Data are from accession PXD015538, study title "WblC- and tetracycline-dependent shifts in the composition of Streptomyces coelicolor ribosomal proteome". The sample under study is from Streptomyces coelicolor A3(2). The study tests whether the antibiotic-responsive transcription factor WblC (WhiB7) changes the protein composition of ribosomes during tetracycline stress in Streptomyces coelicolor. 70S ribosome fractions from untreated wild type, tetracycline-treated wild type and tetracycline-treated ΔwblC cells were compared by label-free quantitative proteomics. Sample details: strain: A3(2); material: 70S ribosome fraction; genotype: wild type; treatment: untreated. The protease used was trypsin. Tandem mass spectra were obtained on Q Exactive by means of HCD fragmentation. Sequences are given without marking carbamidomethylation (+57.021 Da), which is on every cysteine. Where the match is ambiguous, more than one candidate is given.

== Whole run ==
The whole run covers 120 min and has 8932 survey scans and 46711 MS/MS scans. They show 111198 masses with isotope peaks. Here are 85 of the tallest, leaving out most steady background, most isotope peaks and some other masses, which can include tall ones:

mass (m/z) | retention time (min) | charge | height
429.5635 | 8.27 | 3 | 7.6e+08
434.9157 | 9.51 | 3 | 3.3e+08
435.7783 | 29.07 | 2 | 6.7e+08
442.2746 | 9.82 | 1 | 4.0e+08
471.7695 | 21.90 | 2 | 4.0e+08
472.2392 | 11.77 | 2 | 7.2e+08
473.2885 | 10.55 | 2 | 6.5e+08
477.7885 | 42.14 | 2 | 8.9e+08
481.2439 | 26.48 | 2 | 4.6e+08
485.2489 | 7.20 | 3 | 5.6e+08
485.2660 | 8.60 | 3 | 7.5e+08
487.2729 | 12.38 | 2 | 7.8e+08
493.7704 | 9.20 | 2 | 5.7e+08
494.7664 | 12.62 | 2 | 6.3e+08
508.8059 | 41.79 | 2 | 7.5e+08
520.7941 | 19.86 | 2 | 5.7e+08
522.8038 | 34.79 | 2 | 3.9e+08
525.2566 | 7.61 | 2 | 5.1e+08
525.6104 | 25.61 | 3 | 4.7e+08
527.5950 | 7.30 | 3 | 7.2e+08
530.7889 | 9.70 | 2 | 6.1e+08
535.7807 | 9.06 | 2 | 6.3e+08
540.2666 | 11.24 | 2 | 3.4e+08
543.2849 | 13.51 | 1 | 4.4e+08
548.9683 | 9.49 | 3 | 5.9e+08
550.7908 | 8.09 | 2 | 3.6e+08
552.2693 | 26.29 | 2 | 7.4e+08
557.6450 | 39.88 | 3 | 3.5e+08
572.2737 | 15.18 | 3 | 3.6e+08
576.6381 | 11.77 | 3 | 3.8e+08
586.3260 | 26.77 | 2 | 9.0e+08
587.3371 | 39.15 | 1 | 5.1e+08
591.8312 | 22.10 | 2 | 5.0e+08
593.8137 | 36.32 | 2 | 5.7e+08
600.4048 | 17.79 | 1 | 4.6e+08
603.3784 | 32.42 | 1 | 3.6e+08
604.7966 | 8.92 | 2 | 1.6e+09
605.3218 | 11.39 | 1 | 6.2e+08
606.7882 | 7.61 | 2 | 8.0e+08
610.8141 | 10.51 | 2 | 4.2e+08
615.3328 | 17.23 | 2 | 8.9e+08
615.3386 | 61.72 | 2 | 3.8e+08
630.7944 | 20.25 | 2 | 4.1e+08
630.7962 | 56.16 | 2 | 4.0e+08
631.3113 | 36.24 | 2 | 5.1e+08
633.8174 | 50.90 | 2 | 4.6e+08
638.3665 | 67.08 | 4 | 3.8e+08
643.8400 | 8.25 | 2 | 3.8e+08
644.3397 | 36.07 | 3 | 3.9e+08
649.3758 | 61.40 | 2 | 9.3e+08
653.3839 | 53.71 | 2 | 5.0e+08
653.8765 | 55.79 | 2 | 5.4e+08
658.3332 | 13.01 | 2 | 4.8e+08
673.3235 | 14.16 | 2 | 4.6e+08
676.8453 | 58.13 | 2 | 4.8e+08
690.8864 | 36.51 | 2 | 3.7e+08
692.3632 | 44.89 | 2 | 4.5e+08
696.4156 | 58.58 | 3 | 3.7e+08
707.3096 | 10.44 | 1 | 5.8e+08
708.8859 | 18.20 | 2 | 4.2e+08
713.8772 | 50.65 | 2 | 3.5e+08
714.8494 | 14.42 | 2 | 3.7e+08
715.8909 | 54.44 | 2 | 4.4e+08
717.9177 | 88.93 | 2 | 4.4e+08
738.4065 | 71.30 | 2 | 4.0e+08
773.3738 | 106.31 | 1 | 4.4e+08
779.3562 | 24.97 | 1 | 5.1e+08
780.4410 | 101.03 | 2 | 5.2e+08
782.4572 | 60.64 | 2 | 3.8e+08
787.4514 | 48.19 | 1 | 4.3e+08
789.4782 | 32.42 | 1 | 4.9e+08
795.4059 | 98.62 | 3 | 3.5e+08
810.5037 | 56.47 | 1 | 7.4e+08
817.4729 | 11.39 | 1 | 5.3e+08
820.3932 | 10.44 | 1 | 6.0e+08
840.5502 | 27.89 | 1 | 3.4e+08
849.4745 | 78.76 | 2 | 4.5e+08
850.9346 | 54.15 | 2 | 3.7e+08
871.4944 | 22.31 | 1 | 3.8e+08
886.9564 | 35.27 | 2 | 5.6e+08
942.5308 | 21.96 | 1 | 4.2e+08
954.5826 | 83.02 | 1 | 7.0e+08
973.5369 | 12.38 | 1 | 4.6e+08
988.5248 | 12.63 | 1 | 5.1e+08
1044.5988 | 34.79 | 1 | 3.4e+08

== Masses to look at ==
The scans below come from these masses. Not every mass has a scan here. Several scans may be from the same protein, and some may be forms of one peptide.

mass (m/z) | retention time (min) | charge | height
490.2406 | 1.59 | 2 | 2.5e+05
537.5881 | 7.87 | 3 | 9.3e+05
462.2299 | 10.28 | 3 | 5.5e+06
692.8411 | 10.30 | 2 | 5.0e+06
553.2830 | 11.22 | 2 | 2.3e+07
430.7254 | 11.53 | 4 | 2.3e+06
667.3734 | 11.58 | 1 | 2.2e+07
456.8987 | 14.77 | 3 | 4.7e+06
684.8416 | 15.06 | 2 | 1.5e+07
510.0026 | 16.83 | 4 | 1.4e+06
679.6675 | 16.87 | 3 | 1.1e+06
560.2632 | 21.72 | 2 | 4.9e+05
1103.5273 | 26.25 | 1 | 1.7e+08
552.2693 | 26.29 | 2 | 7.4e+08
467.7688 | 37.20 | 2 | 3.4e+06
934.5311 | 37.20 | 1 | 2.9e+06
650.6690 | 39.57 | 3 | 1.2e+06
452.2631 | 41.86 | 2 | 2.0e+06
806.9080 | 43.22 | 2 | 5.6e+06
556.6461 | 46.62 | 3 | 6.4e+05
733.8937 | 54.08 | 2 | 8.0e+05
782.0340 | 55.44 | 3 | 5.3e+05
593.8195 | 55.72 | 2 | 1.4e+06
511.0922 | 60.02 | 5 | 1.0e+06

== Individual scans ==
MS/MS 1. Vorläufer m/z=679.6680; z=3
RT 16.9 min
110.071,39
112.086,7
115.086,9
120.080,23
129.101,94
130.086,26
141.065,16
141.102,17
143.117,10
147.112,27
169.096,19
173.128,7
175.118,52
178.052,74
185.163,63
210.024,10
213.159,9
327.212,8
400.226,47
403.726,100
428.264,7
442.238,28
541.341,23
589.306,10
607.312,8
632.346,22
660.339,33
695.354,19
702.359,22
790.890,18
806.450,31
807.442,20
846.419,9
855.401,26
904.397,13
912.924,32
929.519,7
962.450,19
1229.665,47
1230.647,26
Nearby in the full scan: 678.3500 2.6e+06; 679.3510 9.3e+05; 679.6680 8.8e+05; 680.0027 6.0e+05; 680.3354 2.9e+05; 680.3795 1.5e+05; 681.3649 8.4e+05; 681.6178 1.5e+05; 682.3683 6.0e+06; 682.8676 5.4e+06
Assignment: LVDEGRITEEEAGTHPQR (confidence 0.90)
Source protein: Serine/threonine protein phosphatase PstP (SCO3845, Q9XA19)
Peak identities: 175.118 y1 | 400.226 y3 | 695.354 y6 | 790.890 y14^2+ | 855.401 y15^2+ | 912.924 y16^2+ | 962.450 y17^2+ | 213.159 b2 | 846.419 y15-18^2+ | 904.397 y16-17^2+ | 185.163 a2 | 327.212 int(GRI) | 110.071 imm H | 112.086 imm R-17

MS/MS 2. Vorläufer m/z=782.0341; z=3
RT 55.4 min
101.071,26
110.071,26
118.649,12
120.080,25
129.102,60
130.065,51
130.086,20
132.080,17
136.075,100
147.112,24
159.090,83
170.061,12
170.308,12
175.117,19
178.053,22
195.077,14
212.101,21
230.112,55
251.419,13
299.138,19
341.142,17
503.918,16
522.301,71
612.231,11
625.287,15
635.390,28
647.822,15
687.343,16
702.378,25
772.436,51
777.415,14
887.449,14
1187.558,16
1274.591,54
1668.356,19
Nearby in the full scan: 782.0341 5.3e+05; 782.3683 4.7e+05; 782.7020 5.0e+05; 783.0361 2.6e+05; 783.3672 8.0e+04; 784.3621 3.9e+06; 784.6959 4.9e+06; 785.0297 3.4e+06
Assignment: WTQTQYYVGTNDDHLALYR (confidence 0.90)
Source protein: Serine/threonine protein phosphatase PstP (SCO3845, Q9XA19)
Peak identities: 175.117 y1 | 522.301 y4 | 635.390 y5 | 772.436 y6 | 1274.591 y11 | 687.343 y12^2+ | 212.101 int(TQ-18) | 230.112 int(TQ) | 101.071 imm Q | 110.071 imm H | 136.075 imm Y | 159.090 imm W

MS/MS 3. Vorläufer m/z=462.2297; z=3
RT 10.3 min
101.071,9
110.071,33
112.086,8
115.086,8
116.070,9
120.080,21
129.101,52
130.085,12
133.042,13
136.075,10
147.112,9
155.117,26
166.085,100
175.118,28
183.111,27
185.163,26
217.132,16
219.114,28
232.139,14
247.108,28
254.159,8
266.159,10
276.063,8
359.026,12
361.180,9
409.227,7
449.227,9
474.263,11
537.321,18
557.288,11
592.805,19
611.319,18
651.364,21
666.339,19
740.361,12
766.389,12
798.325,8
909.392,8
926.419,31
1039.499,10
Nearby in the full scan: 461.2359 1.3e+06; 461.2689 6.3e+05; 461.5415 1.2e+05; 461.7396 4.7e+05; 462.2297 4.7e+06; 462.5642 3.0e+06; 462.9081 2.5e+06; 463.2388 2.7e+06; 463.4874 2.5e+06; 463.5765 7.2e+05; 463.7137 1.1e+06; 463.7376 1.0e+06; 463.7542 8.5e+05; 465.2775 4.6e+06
Assignment: VM[Oxidation]VICDNPRHK (confidence 0.99)
Source protein: Large ribosomal subunit protein bL36A (rpmJ1, P66301)
Peak identities: 147.112 y1 | 537.321 y4 | 651.364 y5 | 766.389 y6 | 926.419 y7 | 1039.499 y8 | 247.108 b2 | 129.101 y1-18 | 130.085 y1-17 | 266.159 y2-18 | 909.392 y7-17 | 183.111 b2-64 | 219.114 a2 | 110.071 imm H | 112.086 imm R-17 | 133.042 imm C(cam)

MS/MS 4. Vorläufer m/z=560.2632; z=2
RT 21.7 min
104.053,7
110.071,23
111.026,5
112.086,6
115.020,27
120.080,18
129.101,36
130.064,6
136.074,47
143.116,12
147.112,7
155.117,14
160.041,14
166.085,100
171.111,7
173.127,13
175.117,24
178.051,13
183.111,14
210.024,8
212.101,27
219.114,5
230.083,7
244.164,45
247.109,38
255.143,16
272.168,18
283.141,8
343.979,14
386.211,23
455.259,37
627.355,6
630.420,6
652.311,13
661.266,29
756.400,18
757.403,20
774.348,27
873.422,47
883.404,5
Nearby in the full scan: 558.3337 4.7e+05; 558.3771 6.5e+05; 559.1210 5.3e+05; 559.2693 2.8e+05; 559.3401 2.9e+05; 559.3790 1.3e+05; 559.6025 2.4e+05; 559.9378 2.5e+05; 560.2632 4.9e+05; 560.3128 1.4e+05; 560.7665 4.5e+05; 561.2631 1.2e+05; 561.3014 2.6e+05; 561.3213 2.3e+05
Relative to scan 3, this peptide measures about 265.16 Da lighter. Recurring here: that scan's b2. Moved by the same mass: scan 3's y4 to 272.168 (y2 here), y5 to 386.211 (y3 here), y7 to 661.266 (y5 here), y8 to 774.348 (y6 here).
Assignment: VM[Oxidation]VICDNPR (confidence 0.99)
Source protein: Large ribosomal subunit protein bL36A (rpmJ1, P66301)
Peak identities: 175.117 y1 | 272.168 y2 | 386.211 y3 | 661.266 y5 | 774.348 y6 | 873.422 y7 | 247.109 b2 | 255.143 y2-17 | 183.111 b2-64 | 219.114 a2 | 104.053 imm M | 112.086 imm R-17

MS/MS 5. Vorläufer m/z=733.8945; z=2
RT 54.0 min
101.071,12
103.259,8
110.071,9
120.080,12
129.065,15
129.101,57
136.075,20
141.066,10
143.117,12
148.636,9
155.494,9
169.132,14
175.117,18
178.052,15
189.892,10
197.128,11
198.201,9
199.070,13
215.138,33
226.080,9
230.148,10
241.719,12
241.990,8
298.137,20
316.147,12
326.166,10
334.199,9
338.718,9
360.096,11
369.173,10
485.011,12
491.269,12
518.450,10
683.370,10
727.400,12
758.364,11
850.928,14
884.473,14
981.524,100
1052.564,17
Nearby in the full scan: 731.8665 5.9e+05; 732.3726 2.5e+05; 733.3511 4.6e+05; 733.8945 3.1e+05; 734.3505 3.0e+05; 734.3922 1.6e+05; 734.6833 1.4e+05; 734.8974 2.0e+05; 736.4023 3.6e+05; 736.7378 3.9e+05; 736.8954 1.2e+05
Assignment: ESVVAPPVGEDVLR (confidence 0.90)
Source protein: Cobyric acid synthase (cobQ, Q9RJ20)
Peak identities: 175.117 y1 | 884.473 y8 | 981.524 y9 | 491.269 y9^2+ | 1052.564 y10 | 316.147 b3 | 199.070 b2-18 | 298.137 b3-18

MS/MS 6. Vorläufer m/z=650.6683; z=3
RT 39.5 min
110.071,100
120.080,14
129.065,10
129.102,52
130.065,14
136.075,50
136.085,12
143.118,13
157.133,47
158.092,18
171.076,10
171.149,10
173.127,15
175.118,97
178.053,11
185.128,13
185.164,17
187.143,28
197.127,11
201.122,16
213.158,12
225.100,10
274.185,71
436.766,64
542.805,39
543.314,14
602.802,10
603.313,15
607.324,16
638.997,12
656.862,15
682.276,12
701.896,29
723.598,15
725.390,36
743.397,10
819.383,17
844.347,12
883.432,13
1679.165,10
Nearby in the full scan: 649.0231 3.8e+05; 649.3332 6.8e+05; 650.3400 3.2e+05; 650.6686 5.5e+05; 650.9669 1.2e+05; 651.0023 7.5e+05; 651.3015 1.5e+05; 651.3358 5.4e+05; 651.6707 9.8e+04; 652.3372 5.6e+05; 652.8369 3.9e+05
Assignment: ALGSGDHVEPDLSIREVR (confidence 0.90)
Source protein: Serine/threonine protein phosphatase PstP (SCO3845, Q9XA19)
Peak identities: 175.118 y1 | 274.185 y2 | 436.766 y7^2+ | 542.805 y9^2+ | 607.324 y10^2+ | 656.862 y11^2+ | 725.390 y12^2+ | 883.432 y16^2+ | 185.128 b2 | 158.092 y1-17 | 157.133 a2 | 173.127 int(LS-28) | 201.122 int(LS) | 110.071 imm H

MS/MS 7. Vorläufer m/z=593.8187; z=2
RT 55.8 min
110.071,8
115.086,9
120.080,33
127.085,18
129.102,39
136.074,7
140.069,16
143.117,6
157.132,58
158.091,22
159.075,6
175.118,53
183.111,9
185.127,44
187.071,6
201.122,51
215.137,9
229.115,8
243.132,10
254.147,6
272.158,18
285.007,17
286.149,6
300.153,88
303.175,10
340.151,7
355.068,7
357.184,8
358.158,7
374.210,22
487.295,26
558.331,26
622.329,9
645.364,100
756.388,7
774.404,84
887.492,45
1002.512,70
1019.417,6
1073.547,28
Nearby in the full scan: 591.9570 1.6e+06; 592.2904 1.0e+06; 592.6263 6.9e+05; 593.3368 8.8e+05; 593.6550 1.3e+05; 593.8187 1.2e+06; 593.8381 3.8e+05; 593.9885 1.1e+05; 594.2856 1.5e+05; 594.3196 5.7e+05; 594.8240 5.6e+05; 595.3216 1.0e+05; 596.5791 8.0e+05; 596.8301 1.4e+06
Assignment: IADLESALAGAR (confidence 0.90)
Source protein: Secreted protein (SCO5142, Q9FBL6)
Peak identities: 175.118 y1 | 303.175 y3 | 374.210 y4 | 487.295 y5 | 558.331 y6 | 645.364 y7 | 774.404 y8 | 887.492 y9 | 1002.512 y10 | 1073.547 y11 | 185.127 b2 | 300.153 b3 | 158.091 y1-17 | 286.149 y3-17 | 357.184 y4-17 | 756.388 y8-18 | 157.132 a2 | 272.158 a3 | 159.075 int(SA) | 187.071 int(AD) | 201.122 int(DL-28) | 215.137 int(LE-28) | 229.115 int(DL) | 243.132 int(LE) | 358.158 int(DLE)

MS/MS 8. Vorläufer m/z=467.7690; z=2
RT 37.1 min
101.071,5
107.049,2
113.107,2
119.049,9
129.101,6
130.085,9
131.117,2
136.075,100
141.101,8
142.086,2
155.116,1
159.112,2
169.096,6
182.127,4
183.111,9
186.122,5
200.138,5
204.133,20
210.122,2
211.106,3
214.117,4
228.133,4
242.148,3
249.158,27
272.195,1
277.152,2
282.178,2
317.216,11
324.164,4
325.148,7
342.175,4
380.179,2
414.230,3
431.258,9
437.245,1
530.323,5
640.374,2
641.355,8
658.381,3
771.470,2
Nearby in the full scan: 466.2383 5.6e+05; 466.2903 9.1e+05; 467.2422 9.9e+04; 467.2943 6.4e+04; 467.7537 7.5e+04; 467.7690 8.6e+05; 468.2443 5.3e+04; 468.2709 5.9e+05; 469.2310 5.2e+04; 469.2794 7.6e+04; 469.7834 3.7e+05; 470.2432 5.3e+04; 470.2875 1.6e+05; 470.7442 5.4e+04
Assignment: YIQIIER (confidence 0.90)
Source protein: Large membrane protein (SCO3289, Q9X881)
Peak identities: 530.323 y4 | 658.381 y5 | 771.470 y6 | 277.152 b2 | 640.374 y5-18 | 641.355 y5-17 | 249.158 a2 | 242.148 int(IQ) | 101.071 imm Q | 136.075 imm Y

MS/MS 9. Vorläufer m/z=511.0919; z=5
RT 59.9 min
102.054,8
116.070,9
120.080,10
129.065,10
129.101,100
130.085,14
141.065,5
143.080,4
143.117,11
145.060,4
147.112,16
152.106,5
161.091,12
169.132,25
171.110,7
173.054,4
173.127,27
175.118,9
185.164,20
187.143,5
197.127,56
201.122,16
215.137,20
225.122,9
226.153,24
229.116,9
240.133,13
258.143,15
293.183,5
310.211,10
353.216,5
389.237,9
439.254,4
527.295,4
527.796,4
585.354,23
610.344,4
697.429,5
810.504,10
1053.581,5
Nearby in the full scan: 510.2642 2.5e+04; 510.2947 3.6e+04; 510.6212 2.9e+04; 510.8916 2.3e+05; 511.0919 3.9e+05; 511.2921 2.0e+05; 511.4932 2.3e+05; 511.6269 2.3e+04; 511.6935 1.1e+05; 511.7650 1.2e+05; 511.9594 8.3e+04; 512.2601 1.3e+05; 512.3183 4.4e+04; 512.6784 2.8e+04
Assignment: unknown

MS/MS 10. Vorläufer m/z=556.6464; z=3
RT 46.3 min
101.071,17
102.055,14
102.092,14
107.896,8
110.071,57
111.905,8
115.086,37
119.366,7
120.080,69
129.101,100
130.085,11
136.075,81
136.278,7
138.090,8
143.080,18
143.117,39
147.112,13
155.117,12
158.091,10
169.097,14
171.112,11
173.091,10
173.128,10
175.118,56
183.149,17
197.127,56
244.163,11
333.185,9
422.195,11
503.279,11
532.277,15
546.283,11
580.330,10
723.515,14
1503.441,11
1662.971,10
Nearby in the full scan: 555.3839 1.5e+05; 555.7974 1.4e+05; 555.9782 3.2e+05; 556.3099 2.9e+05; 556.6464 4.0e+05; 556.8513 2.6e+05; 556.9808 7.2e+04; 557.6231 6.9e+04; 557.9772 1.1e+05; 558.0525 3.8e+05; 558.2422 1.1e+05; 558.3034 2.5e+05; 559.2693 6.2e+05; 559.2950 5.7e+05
Assignment: no reliable match

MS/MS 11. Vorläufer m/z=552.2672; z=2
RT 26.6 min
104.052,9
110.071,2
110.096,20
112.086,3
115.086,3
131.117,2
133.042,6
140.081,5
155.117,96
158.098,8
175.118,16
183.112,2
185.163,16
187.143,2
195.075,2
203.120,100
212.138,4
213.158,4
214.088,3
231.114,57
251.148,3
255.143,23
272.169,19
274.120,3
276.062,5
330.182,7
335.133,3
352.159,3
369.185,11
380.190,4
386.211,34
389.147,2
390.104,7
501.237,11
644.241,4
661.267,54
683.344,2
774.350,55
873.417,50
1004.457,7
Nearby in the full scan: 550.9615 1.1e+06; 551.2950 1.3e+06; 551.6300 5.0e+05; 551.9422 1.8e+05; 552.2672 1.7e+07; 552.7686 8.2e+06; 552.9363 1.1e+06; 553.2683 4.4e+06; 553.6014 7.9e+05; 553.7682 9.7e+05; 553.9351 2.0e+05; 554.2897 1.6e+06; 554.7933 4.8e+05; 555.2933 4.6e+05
Against scan 4, this peptide measures about 15.99 Da lighter. Recurring here: scan 4's y1, y2, y3, y5, y6 and y7. Shifted by that mass: scan 4's b2 to 231.114.
Assignment: VMVICDNPR (confidence 0.99)
Source protein: Large ribosomal subunit protein bL36A (rpmJ1, P66301)
Peak identities: 175.118 y1 | 272.169 y2 | 386.211 y3 | 501.237 y4 | 661.267 y5 | 774.350 y6 | 873.417 y7 | 1004.457 y8 | 231.114 b2 | 330.182 b3 | 255.143 y2-17 | 369.185 y3-17 | 644.241 y5-17 | 203.120 a2 | 185.163 int(VI-28) | 213.158 int(VI) | 274.120 int(IC) | 276.062 int(CD) | 389.147 int(ICD) | 390.104 int(CDN) | 104.052 imm M | 112.086 imm R-17 | 133.042 imm C(cam)

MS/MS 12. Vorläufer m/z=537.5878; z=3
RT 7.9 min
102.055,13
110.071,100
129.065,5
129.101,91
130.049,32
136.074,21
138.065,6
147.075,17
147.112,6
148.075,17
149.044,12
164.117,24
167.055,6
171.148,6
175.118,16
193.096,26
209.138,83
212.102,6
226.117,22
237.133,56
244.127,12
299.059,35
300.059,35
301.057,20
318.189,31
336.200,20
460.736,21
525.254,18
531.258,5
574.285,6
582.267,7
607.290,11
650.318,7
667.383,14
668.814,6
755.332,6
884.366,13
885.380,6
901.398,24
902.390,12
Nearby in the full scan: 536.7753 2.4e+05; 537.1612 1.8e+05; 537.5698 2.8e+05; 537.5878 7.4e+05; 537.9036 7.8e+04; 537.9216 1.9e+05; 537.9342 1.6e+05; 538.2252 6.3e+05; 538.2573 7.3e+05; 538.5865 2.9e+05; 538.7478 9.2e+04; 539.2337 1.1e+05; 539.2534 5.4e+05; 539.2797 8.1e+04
Assignment: HVVMDKPDREEQQ (confidence 0.99)
Source protein: Secreted protein (SCO5142, Q9FBL6)
Peak identities: 147.075 y1 | 901.398 y7 | 237.133 b2 | 336.200 b3 | 582.267 b5 | 668.814 b11^2+ | 129.065 y1-18 | 130.049 y1-17 | 884.366 y7-17 | 318.189 b3-18 | 531.258 b9-17^2+ | 209.138 a2 | 244.127 int(DK) | 102.055 imm E | 110.071 imm H

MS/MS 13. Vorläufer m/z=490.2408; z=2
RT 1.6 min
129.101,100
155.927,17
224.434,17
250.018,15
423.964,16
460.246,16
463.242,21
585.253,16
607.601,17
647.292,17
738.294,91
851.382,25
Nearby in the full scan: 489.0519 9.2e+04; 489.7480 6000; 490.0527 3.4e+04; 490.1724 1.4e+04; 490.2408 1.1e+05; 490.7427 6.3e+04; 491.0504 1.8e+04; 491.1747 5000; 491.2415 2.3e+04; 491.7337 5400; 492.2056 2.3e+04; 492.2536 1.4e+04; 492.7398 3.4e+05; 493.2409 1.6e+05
Assignment: KICDKCR (confidence 0.99)
Source protein: Large ribosomal subunit protein bL36A (rpmJ1, P66301)
Peak identities: 463.242 y3 | 738.294 y5 | 851.382 y6

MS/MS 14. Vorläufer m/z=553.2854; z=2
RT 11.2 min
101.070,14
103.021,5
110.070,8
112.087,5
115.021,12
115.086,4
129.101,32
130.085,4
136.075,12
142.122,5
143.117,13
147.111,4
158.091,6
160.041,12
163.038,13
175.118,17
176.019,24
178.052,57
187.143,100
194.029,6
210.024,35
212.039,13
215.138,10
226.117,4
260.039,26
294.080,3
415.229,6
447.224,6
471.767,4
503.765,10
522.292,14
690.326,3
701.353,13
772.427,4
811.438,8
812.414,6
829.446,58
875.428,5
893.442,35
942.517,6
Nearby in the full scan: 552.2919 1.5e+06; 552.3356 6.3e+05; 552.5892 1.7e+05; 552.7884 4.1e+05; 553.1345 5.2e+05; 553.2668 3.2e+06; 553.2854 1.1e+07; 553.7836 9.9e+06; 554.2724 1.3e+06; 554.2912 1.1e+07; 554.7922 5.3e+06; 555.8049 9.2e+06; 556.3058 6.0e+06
Assignment: TDIVNM[Oxidation]GIAR (confidence 0.25); M[Oxidation]SRTAGRGPR with an M+1 precursor (confidence 0.20)
Source protein: Cobyric acid synthase (cobQ, Q9RJ20), if the peptide is right
Peak identities (best match): 175.118 y1 | 690.326 b6 | 158.091 y1-17 | 112.087 imm R-17

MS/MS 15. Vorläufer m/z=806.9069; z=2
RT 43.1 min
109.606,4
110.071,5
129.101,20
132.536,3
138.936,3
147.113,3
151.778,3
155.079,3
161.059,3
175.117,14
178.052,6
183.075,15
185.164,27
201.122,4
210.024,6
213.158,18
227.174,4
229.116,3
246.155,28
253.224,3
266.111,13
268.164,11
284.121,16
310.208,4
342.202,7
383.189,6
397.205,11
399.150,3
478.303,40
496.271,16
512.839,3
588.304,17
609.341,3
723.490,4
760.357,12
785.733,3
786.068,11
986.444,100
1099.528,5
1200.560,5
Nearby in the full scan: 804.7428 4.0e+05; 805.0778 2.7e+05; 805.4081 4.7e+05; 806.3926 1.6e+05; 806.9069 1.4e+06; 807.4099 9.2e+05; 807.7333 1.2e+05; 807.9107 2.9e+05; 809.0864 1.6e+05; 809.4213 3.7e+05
Assignment: LVEATIPEGDLNDAR (confidence 0.99)
Source protein: Serine/threonine protein phosphatase PstP (SCO3845, Q9XA19)
Peak identities: 175.117 y1 | 246.155 y2 | 588.304 y5 | 760.357 y7 | 986.444 y9 | 1099.528 y10 | 213.158 b2 | 342.202 b3 | 496.271 b5-18 | 185.164 a2 | 201.122 int(VE-28) | 229.116 int(VE) | 266.111 int(PEG-18) | 284.121 int(PEG) | 397.205 int(IPEG) | 399.150 int(PEGD)

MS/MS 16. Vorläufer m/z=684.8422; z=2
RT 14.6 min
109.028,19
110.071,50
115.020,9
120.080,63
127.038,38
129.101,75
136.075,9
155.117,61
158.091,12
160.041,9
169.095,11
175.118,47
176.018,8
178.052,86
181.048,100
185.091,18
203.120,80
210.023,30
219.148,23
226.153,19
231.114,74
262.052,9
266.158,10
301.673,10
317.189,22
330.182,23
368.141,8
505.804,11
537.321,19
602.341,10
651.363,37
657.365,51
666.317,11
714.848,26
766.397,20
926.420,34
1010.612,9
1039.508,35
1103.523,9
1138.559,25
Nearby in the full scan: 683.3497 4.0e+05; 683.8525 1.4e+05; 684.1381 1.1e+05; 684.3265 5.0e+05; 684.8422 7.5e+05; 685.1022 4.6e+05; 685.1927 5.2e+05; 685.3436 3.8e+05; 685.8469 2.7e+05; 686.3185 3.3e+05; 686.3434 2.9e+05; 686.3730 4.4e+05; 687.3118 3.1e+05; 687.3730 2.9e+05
Relative to scan 3, the neutral mass is about 16.00 Da lighter. Shared peaks include that scan's y4, y5, y6, y7 and y8. Moved by the same mass: that scan's b2 to 231.114.
Assignment: VMVICDNPRHK (confidence 0.99)
Source protein: Large ribosomal subunit protein bL36A (rpmJ1, P66301)
Peak identities: 537.321 y4 | 651.363 y5 | 766.397 y6 | 926.420 y7 | 1039.508 y8 | 231.114 b2 | 330.182 b3 | 129.101 y1-18 | 266.158 y2-18 | 203.120 a2 | 110.071 imm H

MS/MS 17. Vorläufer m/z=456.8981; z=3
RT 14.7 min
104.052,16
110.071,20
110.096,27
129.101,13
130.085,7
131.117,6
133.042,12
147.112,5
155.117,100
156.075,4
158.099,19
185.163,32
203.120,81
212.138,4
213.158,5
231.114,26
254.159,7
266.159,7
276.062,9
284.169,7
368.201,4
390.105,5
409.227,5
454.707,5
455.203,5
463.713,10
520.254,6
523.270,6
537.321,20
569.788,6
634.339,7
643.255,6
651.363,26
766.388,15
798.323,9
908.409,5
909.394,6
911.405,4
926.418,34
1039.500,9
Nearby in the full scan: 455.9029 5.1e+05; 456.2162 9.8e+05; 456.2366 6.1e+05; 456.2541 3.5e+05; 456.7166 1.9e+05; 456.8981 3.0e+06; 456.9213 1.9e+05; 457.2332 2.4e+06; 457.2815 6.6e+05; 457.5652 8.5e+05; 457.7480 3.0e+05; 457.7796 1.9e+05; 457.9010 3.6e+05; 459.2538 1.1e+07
The same neutral mass as scan 16, in a different charge state and at about the same time. Shared peaks include that scan's b2, y4, y5, y6, y7 and y8.
Assignment: VMVICDNPRHK (confidence 0.99)
Source protein: Large ribosomal subunit protein bL36A (rpmJ1, P66301)
Peak identities: 147.112 y1 | 284.169 y2 | 537.321 y4 | 651.363 y5 | 766.388 y6 | 926.418 y7 | 463.713 y7^2+ | 1039.500 y8 | 520.254 y8^2+ | 569.788 y9^2+ | 231.114 b2 | 129.101 y1-18 | 130.085 y1-17 | 266.159 y2-18 | 634.339 y5-17 | 908.409 y7-18 | 909.394 y7-17 | 454.707 y7-18^2+ | 455.203 y7-17^2+ | 911.405 b8-18 | 203.120 a2 | 185.163 int(VI-28) | 213.158 int(VI) | 254.159 int(PR) | 276.062 int(CD) | 368.201 int(NPR) | 390.105 int(CDN) | 104.052 imm M | 110.071 imm H | 133.042 imm C(cam)

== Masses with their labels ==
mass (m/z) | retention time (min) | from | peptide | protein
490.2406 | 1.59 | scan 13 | KICDKCR | rpmJ1
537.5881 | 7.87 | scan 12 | HVVMDKPDREEQQ | Secreted protein (Q9FBL6)
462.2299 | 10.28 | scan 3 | VM[Oxidation]VICDNPRHK | rpmJ1
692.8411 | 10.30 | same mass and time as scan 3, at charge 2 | VM[Oxidation]VICDNPRHK | rpmJ1
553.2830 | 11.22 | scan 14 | TDIVNM[Oxidation]GIAR (only a guess) | cobQ, if the peptide is right
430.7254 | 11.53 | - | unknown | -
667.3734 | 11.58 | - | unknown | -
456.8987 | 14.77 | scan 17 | VMVICDNPRHK | rpmJ1
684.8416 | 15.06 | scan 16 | VMVICDNPRHK | rpmJ1
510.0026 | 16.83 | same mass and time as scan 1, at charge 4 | LVDEGRITEEEAGTHPQR | Serine/threonine protein phosphatase PstP (Q9XA19)
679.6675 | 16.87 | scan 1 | LVDEGRITEEEAGTHPQR | Serine/threonine protein phosphatase PstP (Q9XA19)
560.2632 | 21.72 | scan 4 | VM[Oxidation]VICDNPR | rpmJ1
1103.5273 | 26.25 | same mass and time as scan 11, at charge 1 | VMVICDNPR | rpmJ1
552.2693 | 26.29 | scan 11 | VMVICDNPR | rpmJ1
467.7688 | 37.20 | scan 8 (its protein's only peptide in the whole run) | YIQIIER | Large membrane protein (Q9X881) (rests on one peptide)
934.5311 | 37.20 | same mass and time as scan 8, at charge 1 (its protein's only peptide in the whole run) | YIQIIER | Large membrane protein (Q9X881) (rests on one peptide)
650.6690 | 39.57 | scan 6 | ALGSGDHVEPDLSIREVR | Serine/threonine protein phosphatase PstP (Q9XA19)
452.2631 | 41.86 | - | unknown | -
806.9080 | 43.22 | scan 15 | LVEATIPEGDLNDAR | Serine/threonine protein phosphatase PstP (Q9XA19)
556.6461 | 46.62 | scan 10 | unknown | -
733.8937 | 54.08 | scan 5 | ESVVAPPVGEDVLR | cobQ
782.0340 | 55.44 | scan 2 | WTQTQYYVGTNDDHLALYR | Serine/threonine protein phosphatase PstP (Q9XA19)
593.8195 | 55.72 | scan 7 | IADLESALAGAR | Secreted protein (Q9FBL6)
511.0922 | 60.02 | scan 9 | unknown | -

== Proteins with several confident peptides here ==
- Scans 1, 2, 6 and 15: 4 peptides of Serine/threonine protein phosphatase PstP (SCO3845, Q9XA19). These scans cover residues 139-156, 162-179, 354-372 and 405-419 of its 515 residues.
- Scans 3, 4, 11, 13, 16 and 17: 3 peptides of Large ribosomal subunit protein bL36A (rpmJ1, P66301). These scans cover residues 9-15 and 23-33 of its 37 residues.
- Scans 7 and 12: 2 peptides of Secreted protein (SCO5142, Q9FBL6). These scans cover residues 89-100 and 107-119 of its 119 residues.